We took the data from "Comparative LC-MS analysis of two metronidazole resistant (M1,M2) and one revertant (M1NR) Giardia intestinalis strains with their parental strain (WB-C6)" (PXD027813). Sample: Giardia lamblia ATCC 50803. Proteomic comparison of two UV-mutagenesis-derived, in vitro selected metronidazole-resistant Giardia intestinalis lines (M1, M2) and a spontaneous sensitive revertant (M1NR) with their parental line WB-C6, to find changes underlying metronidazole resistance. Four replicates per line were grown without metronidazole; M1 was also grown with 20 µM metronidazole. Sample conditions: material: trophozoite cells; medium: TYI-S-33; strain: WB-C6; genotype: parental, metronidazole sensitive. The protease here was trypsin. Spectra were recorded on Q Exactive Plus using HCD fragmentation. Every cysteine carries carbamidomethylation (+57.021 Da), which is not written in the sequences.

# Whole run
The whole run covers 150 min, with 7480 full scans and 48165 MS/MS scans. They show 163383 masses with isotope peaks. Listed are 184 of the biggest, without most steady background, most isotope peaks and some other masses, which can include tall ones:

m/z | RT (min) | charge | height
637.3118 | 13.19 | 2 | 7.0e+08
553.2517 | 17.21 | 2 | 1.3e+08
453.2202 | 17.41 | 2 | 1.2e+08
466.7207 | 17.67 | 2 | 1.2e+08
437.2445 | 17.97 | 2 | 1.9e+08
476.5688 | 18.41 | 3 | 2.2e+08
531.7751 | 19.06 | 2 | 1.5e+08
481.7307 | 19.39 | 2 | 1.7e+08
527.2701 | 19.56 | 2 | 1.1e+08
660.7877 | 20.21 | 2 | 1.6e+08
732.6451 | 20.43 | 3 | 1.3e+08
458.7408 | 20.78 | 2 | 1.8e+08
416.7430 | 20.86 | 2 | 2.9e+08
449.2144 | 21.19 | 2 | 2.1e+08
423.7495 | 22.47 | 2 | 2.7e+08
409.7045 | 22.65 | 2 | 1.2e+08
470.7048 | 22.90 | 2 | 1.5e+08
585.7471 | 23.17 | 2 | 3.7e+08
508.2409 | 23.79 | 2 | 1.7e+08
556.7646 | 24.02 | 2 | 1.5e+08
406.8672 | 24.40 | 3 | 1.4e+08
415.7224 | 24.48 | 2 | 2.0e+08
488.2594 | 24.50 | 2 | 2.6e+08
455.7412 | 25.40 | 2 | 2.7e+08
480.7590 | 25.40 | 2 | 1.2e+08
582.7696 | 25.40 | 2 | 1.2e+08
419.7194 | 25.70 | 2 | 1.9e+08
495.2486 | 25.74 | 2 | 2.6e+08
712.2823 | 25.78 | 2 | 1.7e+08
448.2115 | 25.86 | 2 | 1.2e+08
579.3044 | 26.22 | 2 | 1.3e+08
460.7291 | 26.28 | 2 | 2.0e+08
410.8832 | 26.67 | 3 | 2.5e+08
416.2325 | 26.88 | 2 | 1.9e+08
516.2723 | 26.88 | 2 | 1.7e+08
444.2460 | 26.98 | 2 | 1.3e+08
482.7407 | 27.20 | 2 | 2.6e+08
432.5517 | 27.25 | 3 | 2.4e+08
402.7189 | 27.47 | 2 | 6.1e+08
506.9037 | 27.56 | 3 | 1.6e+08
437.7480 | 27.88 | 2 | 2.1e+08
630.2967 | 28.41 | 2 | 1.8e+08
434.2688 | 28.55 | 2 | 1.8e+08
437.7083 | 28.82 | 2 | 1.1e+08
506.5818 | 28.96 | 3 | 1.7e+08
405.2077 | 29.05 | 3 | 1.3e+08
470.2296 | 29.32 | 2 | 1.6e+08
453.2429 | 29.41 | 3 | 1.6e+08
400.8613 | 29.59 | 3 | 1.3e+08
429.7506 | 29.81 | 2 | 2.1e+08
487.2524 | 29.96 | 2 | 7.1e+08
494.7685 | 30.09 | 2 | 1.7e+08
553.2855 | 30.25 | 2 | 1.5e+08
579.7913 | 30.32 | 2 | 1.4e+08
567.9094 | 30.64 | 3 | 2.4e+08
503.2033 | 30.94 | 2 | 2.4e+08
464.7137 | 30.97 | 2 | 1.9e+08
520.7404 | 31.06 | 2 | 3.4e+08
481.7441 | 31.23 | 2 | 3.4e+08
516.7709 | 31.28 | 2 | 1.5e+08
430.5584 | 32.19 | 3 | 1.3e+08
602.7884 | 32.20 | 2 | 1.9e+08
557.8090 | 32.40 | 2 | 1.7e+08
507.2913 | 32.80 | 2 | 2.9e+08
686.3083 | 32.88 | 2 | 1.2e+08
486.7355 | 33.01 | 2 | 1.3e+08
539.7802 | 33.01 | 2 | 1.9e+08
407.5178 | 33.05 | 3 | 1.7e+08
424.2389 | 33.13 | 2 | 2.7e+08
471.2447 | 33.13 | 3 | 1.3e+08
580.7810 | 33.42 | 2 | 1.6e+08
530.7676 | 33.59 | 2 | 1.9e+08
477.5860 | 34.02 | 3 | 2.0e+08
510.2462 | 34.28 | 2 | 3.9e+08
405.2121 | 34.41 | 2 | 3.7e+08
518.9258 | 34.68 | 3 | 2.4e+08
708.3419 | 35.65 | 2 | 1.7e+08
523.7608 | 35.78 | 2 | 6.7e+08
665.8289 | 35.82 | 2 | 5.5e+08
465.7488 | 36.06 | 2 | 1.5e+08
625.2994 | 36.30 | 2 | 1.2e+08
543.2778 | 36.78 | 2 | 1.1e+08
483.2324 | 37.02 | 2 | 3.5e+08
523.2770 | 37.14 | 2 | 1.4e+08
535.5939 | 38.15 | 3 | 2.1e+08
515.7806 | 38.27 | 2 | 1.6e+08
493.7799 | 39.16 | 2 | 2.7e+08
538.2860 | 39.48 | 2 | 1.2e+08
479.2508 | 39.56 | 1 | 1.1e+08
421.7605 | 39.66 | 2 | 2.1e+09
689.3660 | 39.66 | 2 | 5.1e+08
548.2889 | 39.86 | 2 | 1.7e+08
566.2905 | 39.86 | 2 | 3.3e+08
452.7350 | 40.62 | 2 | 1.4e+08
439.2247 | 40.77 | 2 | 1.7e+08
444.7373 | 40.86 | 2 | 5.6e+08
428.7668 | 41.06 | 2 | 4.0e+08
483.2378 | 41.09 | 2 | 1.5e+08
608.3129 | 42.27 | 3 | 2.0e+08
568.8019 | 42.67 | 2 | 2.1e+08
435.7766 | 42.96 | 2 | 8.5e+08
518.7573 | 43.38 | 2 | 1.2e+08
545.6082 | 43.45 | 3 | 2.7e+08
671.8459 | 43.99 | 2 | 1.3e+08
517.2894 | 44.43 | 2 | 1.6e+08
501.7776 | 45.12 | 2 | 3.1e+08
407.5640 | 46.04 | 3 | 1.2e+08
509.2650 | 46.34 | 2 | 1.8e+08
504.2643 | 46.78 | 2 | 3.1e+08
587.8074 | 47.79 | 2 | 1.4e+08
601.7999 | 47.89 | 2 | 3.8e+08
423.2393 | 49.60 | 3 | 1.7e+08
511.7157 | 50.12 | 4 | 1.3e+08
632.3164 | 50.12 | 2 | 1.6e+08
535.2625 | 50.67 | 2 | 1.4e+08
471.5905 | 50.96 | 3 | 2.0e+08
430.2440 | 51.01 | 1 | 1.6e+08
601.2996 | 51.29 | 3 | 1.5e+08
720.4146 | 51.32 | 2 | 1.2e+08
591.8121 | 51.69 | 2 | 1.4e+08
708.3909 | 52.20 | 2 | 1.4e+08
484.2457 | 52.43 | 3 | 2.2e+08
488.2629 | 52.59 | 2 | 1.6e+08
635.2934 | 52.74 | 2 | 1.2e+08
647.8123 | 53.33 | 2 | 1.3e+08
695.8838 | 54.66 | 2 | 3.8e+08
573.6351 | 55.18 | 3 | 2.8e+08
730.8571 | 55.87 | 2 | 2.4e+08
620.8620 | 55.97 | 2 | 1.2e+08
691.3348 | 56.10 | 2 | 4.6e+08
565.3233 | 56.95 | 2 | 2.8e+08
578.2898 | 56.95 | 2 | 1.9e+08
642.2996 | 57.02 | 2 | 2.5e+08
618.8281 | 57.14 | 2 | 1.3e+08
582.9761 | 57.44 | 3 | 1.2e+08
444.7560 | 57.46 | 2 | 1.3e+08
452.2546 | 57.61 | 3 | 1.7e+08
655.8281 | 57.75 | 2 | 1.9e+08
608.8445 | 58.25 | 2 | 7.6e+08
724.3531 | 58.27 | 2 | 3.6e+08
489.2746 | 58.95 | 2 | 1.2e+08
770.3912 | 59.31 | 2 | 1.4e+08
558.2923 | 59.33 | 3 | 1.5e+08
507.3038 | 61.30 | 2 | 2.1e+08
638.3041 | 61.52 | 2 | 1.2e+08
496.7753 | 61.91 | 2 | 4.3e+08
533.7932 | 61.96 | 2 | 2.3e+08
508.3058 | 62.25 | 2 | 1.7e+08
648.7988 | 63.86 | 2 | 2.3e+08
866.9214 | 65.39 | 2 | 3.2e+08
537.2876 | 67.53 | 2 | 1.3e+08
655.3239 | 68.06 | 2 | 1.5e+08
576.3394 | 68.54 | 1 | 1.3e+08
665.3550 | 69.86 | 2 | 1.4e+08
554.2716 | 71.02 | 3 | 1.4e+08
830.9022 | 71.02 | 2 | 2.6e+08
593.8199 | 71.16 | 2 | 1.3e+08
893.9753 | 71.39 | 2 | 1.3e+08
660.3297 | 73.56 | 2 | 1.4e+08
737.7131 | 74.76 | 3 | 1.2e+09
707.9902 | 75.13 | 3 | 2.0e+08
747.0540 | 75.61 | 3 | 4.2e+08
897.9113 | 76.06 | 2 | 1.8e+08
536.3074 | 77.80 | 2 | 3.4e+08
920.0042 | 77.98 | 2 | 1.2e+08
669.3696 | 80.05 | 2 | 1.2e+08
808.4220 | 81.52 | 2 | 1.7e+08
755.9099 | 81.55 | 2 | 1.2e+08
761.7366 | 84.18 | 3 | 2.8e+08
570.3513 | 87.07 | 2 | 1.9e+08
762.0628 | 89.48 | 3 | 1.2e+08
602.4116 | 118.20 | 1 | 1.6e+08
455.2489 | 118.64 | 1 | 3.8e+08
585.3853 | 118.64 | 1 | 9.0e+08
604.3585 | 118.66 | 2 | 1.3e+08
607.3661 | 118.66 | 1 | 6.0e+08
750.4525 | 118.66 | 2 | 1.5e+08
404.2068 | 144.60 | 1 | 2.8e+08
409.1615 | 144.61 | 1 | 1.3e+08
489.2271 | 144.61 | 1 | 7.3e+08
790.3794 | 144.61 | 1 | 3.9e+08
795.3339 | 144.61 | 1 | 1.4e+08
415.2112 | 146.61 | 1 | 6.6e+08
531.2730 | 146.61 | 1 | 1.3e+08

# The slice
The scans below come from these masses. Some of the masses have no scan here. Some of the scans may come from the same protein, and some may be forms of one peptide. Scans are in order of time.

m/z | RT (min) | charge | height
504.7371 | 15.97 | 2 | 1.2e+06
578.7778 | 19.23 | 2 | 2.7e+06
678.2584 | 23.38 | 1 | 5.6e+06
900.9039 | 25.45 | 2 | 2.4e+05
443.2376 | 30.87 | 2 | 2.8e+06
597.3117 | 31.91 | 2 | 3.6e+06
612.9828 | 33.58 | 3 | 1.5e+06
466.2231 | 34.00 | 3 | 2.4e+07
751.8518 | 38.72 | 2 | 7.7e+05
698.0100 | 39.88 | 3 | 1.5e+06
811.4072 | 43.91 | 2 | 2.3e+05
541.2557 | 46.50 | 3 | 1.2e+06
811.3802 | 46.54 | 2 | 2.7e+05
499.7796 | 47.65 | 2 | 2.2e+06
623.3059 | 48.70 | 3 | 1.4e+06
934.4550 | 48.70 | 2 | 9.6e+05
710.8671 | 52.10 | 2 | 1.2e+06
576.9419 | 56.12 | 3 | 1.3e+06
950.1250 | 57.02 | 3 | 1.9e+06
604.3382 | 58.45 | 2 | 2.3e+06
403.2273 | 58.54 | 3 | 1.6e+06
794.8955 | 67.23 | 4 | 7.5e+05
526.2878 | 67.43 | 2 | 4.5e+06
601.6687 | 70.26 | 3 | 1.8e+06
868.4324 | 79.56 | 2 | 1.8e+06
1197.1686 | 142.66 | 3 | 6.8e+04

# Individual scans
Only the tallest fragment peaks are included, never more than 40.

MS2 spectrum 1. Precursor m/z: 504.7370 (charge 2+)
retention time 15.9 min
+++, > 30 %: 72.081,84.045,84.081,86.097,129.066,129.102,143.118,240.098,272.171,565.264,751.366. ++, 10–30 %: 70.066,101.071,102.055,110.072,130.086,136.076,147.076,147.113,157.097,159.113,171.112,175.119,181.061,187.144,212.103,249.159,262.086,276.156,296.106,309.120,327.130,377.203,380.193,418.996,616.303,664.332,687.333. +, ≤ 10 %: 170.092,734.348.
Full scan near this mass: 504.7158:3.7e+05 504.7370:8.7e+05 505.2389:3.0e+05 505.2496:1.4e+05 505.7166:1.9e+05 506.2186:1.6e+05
Best match: EQSVGMTEK
Conf.: secure
Source protein: HMG (High mobility group) box-containing protein (GL50803_003349, A8BDD1)
Fragment assignments:
147.113 → y1+
276.156 → y2+
377.203 → y3+
565.264 → y5+
664.332 → y6+
751.366 → y7+
129.102 → y1-H2O+
130.086 → y1-NH3+
240.098 → b2-H2O+
327.130 → b3-H2O+
102.055 → a1+
72.081 → imm(V)
84.045 → imm(E-H2O)
84.081 → imm(K-NH3)
101.071 → imm(Q)

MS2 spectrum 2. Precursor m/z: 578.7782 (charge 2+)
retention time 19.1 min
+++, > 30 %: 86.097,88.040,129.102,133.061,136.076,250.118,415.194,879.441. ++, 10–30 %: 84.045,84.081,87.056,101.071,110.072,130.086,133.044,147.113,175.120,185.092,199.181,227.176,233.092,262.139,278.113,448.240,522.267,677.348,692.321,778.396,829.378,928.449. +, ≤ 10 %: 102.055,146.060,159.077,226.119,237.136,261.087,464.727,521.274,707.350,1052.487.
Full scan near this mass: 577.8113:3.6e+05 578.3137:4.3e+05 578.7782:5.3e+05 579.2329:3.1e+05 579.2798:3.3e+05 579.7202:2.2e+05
Best match: NYTTTQSVDK
Conf.: secure
Source protein: Uncharacterized protein (GL50803_0014213, A8B470)
Fragment assignments:
147.113 → y1+
262.139 → y2+
448.240 → y4+
677.348 → y6+
778.396 → y7+
879.441 → y8+
278.113 → b2+
129.102 → y1-H2O+
130.086 → y1-NH3+
261.087 → b2-NH3+
87.056 → a1+
250.118 → a2+
84.045 → imm(Q-NH3)
84.081 → imm(K-NH3)
88.040 → imm(D)
101.071 → imm(Q)
136.076 → imm(Y)

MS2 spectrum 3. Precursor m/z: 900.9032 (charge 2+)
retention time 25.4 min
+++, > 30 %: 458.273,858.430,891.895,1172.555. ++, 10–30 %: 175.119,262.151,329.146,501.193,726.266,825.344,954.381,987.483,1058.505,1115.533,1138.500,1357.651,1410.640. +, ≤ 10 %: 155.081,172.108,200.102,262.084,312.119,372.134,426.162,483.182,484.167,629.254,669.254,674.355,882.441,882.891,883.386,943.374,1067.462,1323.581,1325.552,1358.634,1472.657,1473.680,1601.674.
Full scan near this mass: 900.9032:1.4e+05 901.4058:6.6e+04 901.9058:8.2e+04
Best match: QAEDGQGGAEPSSEPVSR
Conf.: secure
Source protein: Uncharacterized protein (GL50803_00114043, A8BJM1)
Fragment assignments:
175.119 → y1+
262.151 → y2+
458.273 → y4+
674.355 → y6+
858.430 → y8+
987.483 → y9+
1058.505 → y10+
1115.533 → y11+
1172.555 → y12+
1357.651 → y14+
1472.657 → y15+
200.102 → b2+
329.146 → b3+
501.193 → b5+
629.254 → b6+
943.374 → b10+
312.119 → b3-NH3+
426.162 → b4-H2O+
483.182 → b5-H2O+
484.167 → b5-NH3+
669.254 → b7-NH3+
726.266 → b8-NH3+
172.108 → a2+
891.895 → p-H2O++
Another precursor seems to contribute: CTQSGGAAIEGTDTSCGK [z=2] - b2+ 262.084, y8+ 825.344, y9+ 954.381, y10+ 1067.462, y11+ 1138.500, y14+ 1323.581

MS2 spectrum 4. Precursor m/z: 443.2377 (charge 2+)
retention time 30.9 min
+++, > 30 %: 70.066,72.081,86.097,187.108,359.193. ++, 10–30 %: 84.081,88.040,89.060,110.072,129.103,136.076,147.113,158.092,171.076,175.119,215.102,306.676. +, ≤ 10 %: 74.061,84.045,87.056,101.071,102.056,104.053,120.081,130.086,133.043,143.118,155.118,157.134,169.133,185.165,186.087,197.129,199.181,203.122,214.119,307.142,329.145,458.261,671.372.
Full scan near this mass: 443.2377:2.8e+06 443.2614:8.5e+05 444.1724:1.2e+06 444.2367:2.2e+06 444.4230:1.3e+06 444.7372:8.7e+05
Best match: DVNVVPDK
Conf.: secure
Source protein: Uncharacterized protein (GL50803_0014213, A8B470)
Fragment assignments:
147.113 → y1+
359.193 → y3+
458.261 → y4+
671.372 → y6+
215.102 → b2+
329.145 → b3+
129.103 → y1-H2O+
130.086 → y1-NH3+
88.040 → a1+
187.108 → a2+
169.133 → internal VP-CO
197.129 → internal VP
214.119 → internal VN
70.066 → imm(P)
72.081 → imm(V)
84.081 → imm(K-NH3)
87.056 → imm(N)

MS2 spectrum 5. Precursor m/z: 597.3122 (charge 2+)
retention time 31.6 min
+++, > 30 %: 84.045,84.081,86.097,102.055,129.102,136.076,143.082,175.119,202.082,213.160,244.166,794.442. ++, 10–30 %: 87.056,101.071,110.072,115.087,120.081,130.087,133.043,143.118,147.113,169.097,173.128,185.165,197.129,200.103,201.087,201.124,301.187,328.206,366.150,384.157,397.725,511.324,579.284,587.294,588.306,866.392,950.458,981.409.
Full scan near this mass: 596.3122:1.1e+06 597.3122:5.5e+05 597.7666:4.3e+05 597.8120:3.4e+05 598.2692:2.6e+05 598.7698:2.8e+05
Best match: QAAEPADGPLPK
Conf.: favoured
Source protein: Uncharacterized protein (GL50803_0014213, A8B470), if the peptide is right
Fragment assignments:
147.113 → y1+
244.166 → y2+
511.324 → y5+
794.442 → y8+
397.725 → y8++
200.103 → b2+
950.458 → b10+
129.102 → y1-H2O+
130.087 → y1-NH3+
101.071 → a1+
588.306 → p-H2O++
84.045 → imm(E-H2O)
84.081 → imm(K-NH3)
86.097 → imm(L/I)
102.055 → imm(E)

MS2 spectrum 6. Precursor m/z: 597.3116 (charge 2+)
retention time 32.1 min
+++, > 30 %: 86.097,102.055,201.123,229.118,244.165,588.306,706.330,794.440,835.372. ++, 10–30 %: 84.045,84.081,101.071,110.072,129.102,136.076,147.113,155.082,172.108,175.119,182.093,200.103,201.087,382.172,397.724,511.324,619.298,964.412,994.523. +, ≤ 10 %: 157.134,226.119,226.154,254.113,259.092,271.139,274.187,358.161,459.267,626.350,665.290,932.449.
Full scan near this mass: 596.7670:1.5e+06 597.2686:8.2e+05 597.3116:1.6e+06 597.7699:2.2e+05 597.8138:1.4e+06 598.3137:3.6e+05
Best match: QAAEPADGPLPK
Conf.: secure
Source protein: Uncharacterized protein (GL50803_0014213, A8B470)
Fragment assignments:
147.113 → y1+
244.165 → y2+
511.324 → y5+
626.350 → y6+
794.440 → y8+
397.724 → y8++
994.523 → y10+
200.103 → b2+
271.139 → b3+
129.102 → y1-H2O+
226.154 → y2-H2O+
182.093 → b2-H2O+
254.113 → b3-NH3+
382.172 → b4-H2O+
665.290 → b7-H2O+
932.449 → b10-H2O+
101.071 → a1+
172.108 → a2+
588.306 → p-H2O++
155.082 → internal GP
201.087 → internal AE
84.045 → imm(E-H2O)
84.081 → imm(K-NH3)
86.097 → imm(L/I)
102.055 → imm(E)

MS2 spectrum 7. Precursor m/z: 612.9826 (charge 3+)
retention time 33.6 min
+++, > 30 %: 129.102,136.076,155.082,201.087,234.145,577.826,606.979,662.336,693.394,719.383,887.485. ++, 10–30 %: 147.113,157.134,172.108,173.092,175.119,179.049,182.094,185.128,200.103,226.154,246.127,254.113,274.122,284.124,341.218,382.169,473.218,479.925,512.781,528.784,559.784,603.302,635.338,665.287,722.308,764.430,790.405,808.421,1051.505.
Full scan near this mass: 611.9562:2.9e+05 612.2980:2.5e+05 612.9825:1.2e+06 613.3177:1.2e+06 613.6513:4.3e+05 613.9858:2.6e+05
Compared with scan 6, the neutral mass is about 643.32 Da heavier. The peaks in common include scan 6's b2+ and y1+. Shifted by that mass, divided by the ion's charge: that scan's y2+ to 887.485 (y8+ here), y8++ to 719.383 (y14++ here).
Best match: QAAEPADGPLPKPTTESK
Conf.: secure
Source protein: Uncharacterized protein (GL50803_0014213, A8B470)
Fragment assignments:
147.113 → y1+
234.145 → y2+
662.336 → y6+
887.485 → y8+
577.826 → y11++
635.338 → y12++
719.383 → y14++
200.103 → b2+
129.102 → y1-H2O+
173.092 → y3-H2O++
254.113 → b3-NH3+
382.169 → b4-H2O+
665.287 → b7-H2O+
722.308 → b8-H2O+
172.108 → a2+
606.979 → p-H2O+++
155.082 → internal GP
201.087 → internal AE
226.154 → internal PK
284.124 → internal PAD

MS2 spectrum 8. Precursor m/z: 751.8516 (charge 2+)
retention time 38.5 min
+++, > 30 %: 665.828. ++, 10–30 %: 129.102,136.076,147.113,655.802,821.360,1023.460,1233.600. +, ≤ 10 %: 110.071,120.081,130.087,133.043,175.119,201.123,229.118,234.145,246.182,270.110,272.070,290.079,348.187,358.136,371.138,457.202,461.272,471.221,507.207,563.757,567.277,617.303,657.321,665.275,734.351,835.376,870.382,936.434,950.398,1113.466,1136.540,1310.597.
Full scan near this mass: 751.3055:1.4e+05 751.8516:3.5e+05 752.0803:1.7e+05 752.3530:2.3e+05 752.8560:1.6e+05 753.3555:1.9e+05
Best match: GDPPLSTGSDDINSK
Conf.: secure
Source protein: Uncharacterized protein (GL50803_0011151, A8BV17)
Fragment assignments:
147.113 → y1+
234.145 → y2+
348.187 → y3+
461.272 → y4+
835.376 → y8+
936.434 → y9+
1023.460 → y10+
1136.540 → y11+
1233.600 → y12+
617.303 → y12++
665.828 → y13++
270.110 → b3+
567.277 → b6+
129.102 → y1-H2O+
130.087 → y1-NH3+
657.321 → y13-NH3++
201.123 → internal LS
229.118 → internal DI

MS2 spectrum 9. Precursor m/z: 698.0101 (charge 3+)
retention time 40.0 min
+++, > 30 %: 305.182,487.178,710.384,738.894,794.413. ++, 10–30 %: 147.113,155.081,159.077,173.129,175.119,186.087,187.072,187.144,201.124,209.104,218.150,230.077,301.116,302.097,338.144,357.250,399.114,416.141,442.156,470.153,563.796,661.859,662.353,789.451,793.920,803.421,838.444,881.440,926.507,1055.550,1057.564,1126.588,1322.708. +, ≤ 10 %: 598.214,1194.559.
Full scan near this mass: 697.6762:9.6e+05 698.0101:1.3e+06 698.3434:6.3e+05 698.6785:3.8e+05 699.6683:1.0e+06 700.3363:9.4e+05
Best match: ADDNAQGPPVAEHNASLVSAK with an M+1 precursor
Conf.: secure
Source protein: Uncharacterized protein (GL50803_0014213, A8B470)
Fragment assignments:
147.113 → y1+
218.150 → y2+
305.182 → y3+
789.451 → y8+
926.507 → y9+
1055.550 → y10+
1126.588 → y11+
563.796 → y11++
1322.708 → y13+
661.859 → y13++
710.384 → y14++
738.894 → y15++
838.444 → y17++
187.072 → b2+
302.097 → b3+
416.141 → b4+
487.178 → b5+
201.124 → y2-NH3+
793.920 → y16-H2O++
794.413 → y16-NH3++
399.114 → b4-NH3+
470.153 → b5-NH3+
598.214 → b6-NH3+
159.077 → a2+
155.081 → internal GP
186.087 → internal NA
230.077 → internal DN
301.116 → internal DNA
338.144 → internal AEH

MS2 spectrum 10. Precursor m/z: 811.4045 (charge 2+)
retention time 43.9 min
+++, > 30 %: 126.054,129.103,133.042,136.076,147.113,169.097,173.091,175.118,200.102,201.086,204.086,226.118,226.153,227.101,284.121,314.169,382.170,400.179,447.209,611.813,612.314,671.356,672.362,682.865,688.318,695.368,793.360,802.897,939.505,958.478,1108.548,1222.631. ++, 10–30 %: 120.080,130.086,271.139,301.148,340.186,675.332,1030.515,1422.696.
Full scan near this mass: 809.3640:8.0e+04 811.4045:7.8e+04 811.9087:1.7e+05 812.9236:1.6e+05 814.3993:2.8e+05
Relative to scan 7, the neutral mass is about 215.13 Da lighter. Shared peaks include that scan's b2+. Shifted by that mass, divided by the ion's charge: scan 7's y6+ to 447.209 (y4+ here), y8+ to 672.362 (y6+ here), y14++ to 611.813 (y12++ here).
Best match: QAAEPADGPLPKPTTE
Conf.: favoured
Source protein: Uncharacterized protein (GL50803_0014213, A8B470), if the peptide is right
Fragment assignments:
447.209 → y4+
672.362 → y6+
939.505 → y9+
1222.631 → y12+
611.813 → y12++
1422.696 → y14+
200.102 → b2+
271.139 → b3+
400.179 → b4+
1108.548 → y11-NH3+
382.170 → b4-H2O+
802.897 → p-NH3++
284.121 → internal PAD
612.314 → y12++ iso1

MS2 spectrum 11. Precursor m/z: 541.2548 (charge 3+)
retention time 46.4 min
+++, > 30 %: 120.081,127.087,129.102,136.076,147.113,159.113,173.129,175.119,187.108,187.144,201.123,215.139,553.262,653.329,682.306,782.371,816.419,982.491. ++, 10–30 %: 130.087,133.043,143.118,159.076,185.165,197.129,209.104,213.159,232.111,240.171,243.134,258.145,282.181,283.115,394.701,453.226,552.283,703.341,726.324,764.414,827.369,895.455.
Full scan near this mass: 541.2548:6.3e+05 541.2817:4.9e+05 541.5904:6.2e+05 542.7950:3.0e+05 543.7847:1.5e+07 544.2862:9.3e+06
Best match: HAMLTGDTLEYNEK
Conf.: secure
Source protein: HMG (High mobility group) box-containing protein (GL50803_003349, A8BDD1)
Fragment assignments:
147.113 → y1+
553.262 → y4+
682.306 → y5+
209.104 → b2+
453.226 → b4+
726.324 → b7+
827.369 → b8+
129.102 → y1-H2O+
130.087 → y1-NH3+
258.145 → y2-H2O+
136.076 → imm(Y)

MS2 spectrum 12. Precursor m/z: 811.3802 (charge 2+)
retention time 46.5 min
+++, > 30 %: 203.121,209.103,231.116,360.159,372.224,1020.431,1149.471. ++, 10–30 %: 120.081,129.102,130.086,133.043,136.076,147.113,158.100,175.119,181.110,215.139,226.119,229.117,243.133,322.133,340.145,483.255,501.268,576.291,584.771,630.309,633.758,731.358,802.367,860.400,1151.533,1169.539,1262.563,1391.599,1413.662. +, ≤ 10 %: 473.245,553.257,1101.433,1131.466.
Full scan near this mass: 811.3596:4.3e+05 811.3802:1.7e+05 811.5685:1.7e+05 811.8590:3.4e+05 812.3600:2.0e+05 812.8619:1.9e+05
Same neutral mass as scan 11, at another charge and at about the same time. The peaks in common include scan 11's b2+, y1+ and y4+.
Best match: HAMLTGDTLEYNEK
Conf.: probable
Source protein: HMG (High mobility group) box-containing protein (GL50803_003349, A8BDD1)
Fragment assignments:
147.113 → y1+
553.257 → y4+
1169.539 → y10+
1413.662 → y12+
209.103 → b2+
340.145 → b3+
129.102 → y1-H2O+
130.086 → y1-NH3+
1151.533 → y10-H2O+
322.133 → b3-H2O+
181.110 → a2+
802.367 → p-H2O++
136.076 → imm(Y)

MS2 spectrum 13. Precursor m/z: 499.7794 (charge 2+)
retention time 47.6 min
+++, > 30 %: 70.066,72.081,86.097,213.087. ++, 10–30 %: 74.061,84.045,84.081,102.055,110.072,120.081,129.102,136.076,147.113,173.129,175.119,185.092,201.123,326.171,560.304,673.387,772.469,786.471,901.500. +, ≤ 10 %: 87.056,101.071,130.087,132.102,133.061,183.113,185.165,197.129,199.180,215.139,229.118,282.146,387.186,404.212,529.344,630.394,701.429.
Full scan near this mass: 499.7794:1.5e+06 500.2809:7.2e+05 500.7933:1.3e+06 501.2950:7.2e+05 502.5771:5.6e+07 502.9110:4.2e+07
Best match: PDLLGVQEK
Conf.: secure
Source protein: Uncharacterized protein (GL50803_0014213, A8B470)
Fragment assignments:
147.113 → y1+
404.212 → y3+
560.304 → y5+
673.387 → y6+
786.471 → y7+
901.500 → y8+
213.087 → b2+
326.171 → b3+
129.102 → y1-H2O+
130.087 → y1-NH3+
387.186 → y3-NH3+
185.092 → a2+
201.123 → internal DL-CO
229.118 → internal DL
70.066 → imm(P)
72.081 → imm(V)
84.045 → imm(E-H2O)
84.081 → imm(K-NH3)
86.097 → imm(L/I)
101.071 → imm(Q)
102.055 → imm(E)

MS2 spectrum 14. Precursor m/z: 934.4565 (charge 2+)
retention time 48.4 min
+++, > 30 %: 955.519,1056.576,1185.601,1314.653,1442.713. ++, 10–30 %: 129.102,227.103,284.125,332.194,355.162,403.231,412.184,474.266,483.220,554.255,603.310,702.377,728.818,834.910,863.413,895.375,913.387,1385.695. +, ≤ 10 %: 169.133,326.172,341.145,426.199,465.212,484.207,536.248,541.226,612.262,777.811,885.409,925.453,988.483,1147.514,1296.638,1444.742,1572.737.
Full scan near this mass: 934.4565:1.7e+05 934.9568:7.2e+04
Best match: AAGPEGAEETPGVVEAAGGAK
Conf.: secure
Source protein: Uncharacterized protein (GL50803_0010196, A8BK86)
Fragment assignments:
332.194 → y4+
403.231 → y5+
474.266 → y6+
603.310 → y7+
702.377 → y8+
955.519 → y11+
1056.576 → y12+
1185.601 → y13+
1314.653 → y14+
1385.695 → y15+
1442.713 → y16+
834.910 → y18++
863.413 → y19++
426.199 → b5+
483.220 → b6+
554.255 → b7+
913.387 → b10+
129.102 → y1-H2O+
1296.638 → y14-H2O+
465.212 → b6-H2O+
536.248 → b7-H2O+
895.375 → b10-H2O+
925.453 → p-H2O++
227.103 → internal PE
284.125 → internal GPE
341.145 → internal GPEG
355.162 → internal AGPE
484.207 → internal PEGAE

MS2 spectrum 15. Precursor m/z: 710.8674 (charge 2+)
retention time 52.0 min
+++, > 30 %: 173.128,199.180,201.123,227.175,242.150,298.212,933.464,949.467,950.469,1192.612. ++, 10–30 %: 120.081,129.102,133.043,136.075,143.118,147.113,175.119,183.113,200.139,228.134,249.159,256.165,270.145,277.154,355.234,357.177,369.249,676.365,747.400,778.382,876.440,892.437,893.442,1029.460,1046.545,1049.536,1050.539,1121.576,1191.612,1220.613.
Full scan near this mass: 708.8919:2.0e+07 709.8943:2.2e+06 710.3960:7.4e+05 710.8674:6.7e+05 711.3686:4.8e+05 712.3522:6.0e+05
Best match: ISSSIGEASTELAR
Conf.: secure
Source protein: Uncharacterized protein (GL50803_0011151, A8BV17)
Fragment assignments:
175.119 → y1+
676.365 → y6+
747.400 → y7+
876.440 → y8+
1046.545 → y10+
1220.613 → y12+
201.123 → b2+
933.464 → b10+
183.113 → b2-H2O+
270.145 → b3-H2O+
357.177 → b4-H2O+
173.128 → a2+

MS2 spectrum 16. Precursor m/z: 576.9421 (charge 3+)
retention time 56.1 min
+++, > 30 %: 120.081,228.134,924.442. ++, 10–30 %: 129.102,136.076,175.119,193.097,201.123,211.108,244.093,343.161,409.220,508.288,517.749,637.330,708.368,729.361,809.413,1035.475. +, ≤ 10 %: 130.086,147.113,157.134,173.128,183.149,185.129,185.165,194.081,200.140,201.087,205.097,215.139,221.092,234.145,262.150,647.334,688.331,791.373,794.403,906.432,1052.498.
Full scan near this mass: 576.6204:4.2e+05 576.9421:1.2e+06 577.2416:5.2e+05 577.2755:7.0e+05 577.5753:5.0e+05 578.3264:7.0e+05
Best match: FGSEDKAAEFADNISK
Conf.: probable
Source protein: Uncharacterized protein (GL50803_0010196, A8BK86)
Fragment assignments:
147.113 → y1+
234.145 → y2+
647.334 → y6+
794.403 → y7+
791.373 → y15++
205.097 → b2+
129.102 → y1-H2O+
130.086 → y1-NH3+
120.081 → imm(F)

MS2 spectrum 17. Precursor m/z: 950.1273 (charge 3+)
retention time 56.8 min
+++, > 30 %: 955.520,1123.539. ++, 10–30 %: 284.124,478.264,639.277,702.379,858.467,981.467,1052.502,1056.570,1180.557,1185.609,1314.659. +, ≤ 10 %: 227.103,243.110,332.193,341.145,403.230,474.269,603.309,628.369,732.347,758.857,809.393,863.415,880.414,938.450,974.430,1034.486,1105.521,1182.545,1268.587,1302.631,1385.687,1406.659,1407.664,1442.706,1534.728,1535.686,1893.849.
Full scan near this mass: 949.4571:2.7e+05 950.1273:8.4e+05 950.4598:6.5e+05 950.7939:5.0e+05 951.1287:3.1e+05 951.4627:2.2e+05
Compared with scan 14, this peptide measures about 980.46 Da heavier. Recurring here: that scan's y8+, y11+, y12+, y13+, y14+, y15+, y16+ and y19++. Shifted by that mass: scan 14's b5+ to 1406.659 (b14+ here), b7+ to 1534.728 (b16+ here), b10+ to 1893.849 (b19+ here).
Best match: TDEQVVHATAAGPEGAEETPGVVEAAGGAK
Conf.: secure
Source protein: Uncharacterized protein (GL50803_0010196, A8BK86)
Fragment assignments:
332.193 → y4+
403.230 → y5+
474.269 → y6+
603.309 → y7+
702.379 → y8+
858.467 → y10+
955.520 → y11+
478.264 → y11++
1056.570 → y12+
1185.609 → y13+
1314.659 → y14+
1385.687 → y15+
1442.706 → y16+
863.415 → y19++
880.414 → b8+
981.467 → b9+
1052.502 → b10+
1123.539 → b11+
1180.557 → b12+
1406.659 → b14+
732.347 → b15++
1534.728 → b16+
1893.849 → b19+
1034.486 → b10-H2O+
1105.521 → b11-H2O+
758.857 → b16-H2O++
227.103 → internal PE
284.124 → internal GPE
341.145 → internal GPEG
1407.664 → b14+ iso1

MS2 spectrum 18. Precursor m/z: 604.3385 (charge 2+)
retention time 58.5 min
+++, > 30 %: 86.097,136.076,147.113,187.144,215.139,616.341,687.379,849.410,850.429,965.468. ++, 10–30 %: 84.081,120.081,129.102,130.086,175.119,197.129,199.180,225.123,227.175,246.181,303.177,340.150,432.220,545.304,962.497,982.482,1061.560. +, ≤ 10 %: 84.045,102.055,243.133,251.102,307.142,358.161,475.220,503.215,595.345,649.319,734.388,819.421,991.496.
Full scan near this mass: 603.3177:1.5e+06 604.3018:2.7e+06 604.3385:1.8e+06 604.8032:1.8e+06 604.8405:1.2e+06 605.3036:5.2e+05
Best match: RFTTLDDIVK
Conf.: probable
Source protein: Uncharacterized protein (GL50803_0010196, A8BK86)
Fragment assignments:
147.113 → y1+
246.181 → y2+
734.388 → b6+
849.410 → b7+
962.497 → b8+
1061.560 → b9+
129.102 → y1-H2O+
130.086 → y1-NH3+
84.081 → imm(K-NH3)
86.097 → imm(L/I)
120.081 → imm(F)

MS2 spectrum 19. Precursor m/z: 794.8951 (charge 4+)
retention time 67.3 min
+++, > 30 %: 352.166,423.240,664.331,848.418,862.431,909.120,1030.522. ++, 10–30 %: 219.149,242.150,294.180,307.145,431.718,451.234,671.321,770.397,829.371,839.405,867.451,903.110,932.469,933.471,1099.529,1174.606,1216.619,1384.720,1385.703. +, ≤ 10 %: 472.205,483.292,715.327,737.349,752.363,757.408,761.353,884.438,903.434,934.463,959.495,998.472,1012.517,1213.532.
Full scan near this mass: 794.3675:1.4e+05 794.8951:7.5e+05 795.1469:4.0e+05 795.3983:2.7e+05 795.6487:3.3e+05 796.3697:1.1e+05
Best match: FGFVPASTDDKNPTGEKPASVPAPTPASDFK with an M+1 precursor
Conf.: probable
Source protein: Uncharacterized protein (GL50803_0014213, A8B470)
Fragment assignments:
294.180 → y2+
664.331 → y6+
862.431 → y8+
431.718 → y8++
933.471 → y9+
1030.522 → y10+
1216.619 → y12+
1384.720 → y14+
909.120 → y27+++
352.166 → b3+
451.234 → b4+
1012.517 → y10-H2O+
423.240 → a4+
472.205 → internal PASTD

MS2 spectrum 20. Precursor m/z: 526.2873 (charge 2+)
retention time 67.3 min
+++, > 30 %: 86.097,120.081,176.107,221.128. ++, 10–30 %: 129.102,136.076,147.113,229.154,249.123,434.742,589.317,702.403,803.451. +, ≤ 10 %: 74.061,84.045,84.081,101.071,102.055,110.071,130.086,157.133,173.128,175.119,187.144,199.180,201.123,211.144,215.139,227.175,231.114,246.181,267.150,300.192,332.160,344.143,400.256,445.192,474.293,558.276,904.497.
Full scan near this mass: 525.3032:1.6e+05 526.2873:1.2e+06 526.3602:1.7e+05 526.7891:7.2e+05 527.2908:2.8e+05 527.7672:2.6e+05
Best match: FTTLDDIVK
Conf.: secure
Source protein: Uncharacterized protein (GL50803_0010196, A8BK86)
Fragment assignments:
147.113 → y1+
246.181 → y2+
474.293 → y4+
589.317 → y5+
702.403 → y6+
803.451 → y7+
904.497 → y8+
249.123 → b2+
129.102 → y1-H2O+
130.086 → y1-NH3+
229.154 → y2-NH3+
231.114 → b2-H2O+
332.160 → b3-H2O+
221.128 → a2+
187.144 → internal TL-CO
215.139 → internal TL
344.143 → internal LDD
445.192 → internal TLDD
74.061 → imm(T)
84.081 → imm(K-NH3)
86.097 → imm(L/I)
120.081 → imm(F)

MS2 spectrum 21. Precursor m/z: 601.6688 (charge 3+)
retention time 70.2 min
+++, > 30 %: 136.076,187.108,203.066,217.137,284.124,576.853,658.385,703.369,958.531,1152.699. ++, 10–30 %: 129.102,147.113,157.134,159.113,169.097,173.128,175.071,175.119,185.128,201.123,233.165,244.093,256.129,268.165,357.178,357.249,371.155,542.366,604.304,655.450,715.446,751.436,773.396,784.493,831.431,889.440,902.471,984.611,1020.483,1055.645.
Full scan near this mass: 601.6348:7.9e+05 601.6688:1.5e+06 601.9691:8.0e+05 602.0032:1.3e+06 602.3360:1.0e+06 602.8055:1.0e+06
Best match: DSVSVYPASIELGKPIK
Conf.: secure
Source protein: Uncharacterized protein (GL50803_0010196, A8BK86)
Fragment assignments:
147.113 → y1+
357.249 → y3+
542.366 → y5+
655.450 → y6+
784.493 → y7+
984.611 → y9+
1055.645 → y10+
1152.699 → y11+
576.853 → y11++
658.385 → y12++
751.436 → y14++
203.066 → b2+
129.102 → y1-H2O+
284.124 → b3-H2O+
371.155 → b4-H2O+
175.071 → a2+
159.113 → internal SV-CO
169.097 → internal PA
173.128 → internal SI-CO
187.108 → internal SV
201.123 → internal SI
256.129 → internal PAS
136.076 → imm(Y)

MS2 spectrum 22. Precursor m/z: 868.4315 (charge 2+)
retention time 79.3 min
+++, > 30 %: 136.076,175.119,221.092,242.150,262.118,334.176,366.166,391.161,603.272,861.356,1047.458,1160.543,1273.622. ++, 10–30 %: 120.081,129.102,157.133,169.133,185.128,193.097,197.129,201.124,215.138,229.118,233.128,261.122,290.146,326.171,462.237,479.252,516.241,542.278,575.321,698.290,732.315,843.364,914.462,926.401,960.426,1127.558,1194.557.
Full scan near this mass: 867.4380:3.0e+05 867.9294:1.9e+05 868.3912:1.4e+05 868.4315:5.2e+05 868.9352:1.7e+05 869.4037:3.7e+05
Best match: GYLQIISVEESPEDR with an M+1 precursor
Conf.: secure
Source protein: Uncharacterized protein (GL50803_0014213, A8B470)
Fragment assignments:
175.119 → y1+
290.146 → y2+
516.241 → y4+
603.272 → y5+
732.315 → y6+
861.356 → y7+
960.426 → y8+
1047.458 → y9+
1160.543 → y10+
1273.622 → y11+
221.092 → b2+
334.176 → b3+
462.237 → b4+
575.321 → b5+
193.097 → a2+
201.124 → internal IS
229.118 → internal VE
242.150 → internal LQ
136.076 → imm(Y)

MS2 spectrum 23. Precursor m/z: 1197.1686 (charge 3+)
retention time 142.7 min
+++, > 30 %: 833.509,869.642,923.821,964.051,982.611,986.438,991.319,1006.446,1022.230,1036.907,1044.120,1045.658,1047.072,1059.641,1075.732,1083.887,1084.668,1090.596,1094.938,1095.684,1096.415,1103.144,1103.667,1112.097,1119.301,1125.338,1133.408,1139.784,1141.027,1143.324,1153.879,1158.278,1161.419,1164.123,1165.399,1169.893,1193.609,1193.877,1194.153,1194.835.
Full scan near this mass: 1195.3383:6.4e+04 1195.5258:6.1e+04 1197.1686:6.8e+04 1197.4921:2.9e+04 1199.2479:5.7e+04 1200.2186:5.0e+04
Best match: no reliable match

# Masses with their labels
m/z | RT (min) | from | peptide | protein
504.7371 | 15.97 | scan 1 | EQSVGMTEK | HMG (High mobility group) box-containing protein (A8BDD1)
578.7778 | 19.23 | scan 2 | NYTTTQSVDK | Uncharacterized protein (A8B470)
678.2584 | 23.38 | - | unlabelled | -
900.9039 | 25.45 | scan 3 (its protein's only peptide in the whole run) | QAEDGQGGAEPSSEPVSR | Uncharacterized protein (A8BJM1) (rests on one peptide)
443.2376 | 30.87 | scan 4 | DVNVVPDK | Uncharacterized protein (A8B470)
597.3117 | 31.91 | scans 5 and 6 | QAAEPADGPLPK | Uncharacterized protein (A8B470)
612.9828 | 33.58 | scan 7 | QAAEPADGPLPKPTTESK | Uncharacterized protein (A8B470)
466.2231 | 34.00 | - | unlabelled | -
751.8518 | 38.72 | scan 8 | GDPPLSTGSDDINSK | Uncharacterized protein (A8BV17)
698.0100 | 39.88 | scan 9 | ADDNAQGPPVAEHNASLVSAK with an M+1 precursor | Uncharacterized protein (A8B470)
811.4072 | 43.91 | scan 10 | QAAEPADGPLPKPTTE (uncertain) | Uncharacterized protein (A8B470), if the peptide is right
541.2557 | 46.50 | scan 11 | HAMLTGDTLEYNEK | HMG (High mobility group) box-containing protein (A8BDD1)
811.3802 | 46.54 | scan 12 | HAMLTGDTLEYNEK | HMG (High mobility group) box-containing protein (A8BDD1)
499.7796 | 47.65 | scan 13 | PDLLGVQEK | Uncharacterized protein (A8B470)
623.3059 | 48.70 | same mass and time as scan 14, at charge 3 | AAGPEGAEETPGVVEAAGGAK | Uncharacterized protein (A8BK86)
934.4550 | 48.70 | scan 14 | AAGPEGAEETPGVVEAAGGAK | Uncharacterized protein (A8BK86)
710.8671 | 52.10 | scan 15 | ISSSIGEASTELAR | Uncharacterized protein (A8BV17)
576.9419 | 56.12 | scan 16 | FGSEDKAAEFADNISK | Uncharacterized protein (A8BK86)
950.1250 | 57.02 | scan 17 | TDEQVVHATAAGPEGAEETPGVVEAAGGAK | Uncharacterized protein (A8BK86)
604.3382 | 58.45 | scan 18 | RFTTLDDIVK | Uncharacterized protein (A8BK86)
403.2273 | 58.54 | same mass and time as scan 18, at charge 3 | RFTTLDDIVK | Uncharacterized protein (A8BK86)
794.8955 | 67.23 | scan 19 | FGFVPASTDDKNPTGEKPASVPAPTPASDFK with an M+1 precursor | Uncharacterized protein (A8B470)
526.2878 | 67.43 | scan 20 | FTTLDDIVK | Uncharacterized protein (A8BK86)
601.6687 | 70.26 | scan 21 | DSVSVYPASIELGKPIK | Uncharacterized protein (A8BK86)
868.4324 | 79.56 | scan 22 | GYLQIISVEESPEDR with an M+1 precursor | Uncharacterized protein (A8B470)
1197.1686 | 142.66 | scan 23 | unlabelled | -

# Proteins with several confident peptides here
- Scans 1, 11 and 12: 2 peptides of HMG (High mobility group) box-containing protein (GL50803_003349, A8BDD1). These scans cover residues 24-32 and 120-133 of its 183 residues.
- Scans 2, 4, 6, 7, 9, 13, 19 and 22: 8 peptides of Uncharacterized protein (GL50803_0014213, A8B470). These scans cover residues 2-10, 22-52, 77-94, 144-174, 207-221 and 242-249 of its 300 residues. Scans 5 and 10 may belong here too.
- Scans 8 and 15: 2 peptides of Uncharacterized protein (GL50803_0011151, A8BV17). These scans cover residues 122-136 and 180-193 of its 229 residues.
- Scans 14, 16, 17, 18, 20 and 21: 6 peptides of Uncharacterized protein (GL50803_0010196, A8BK86). These scans cover residues 2-41, 105-121 and 124-139 of its 164 residues.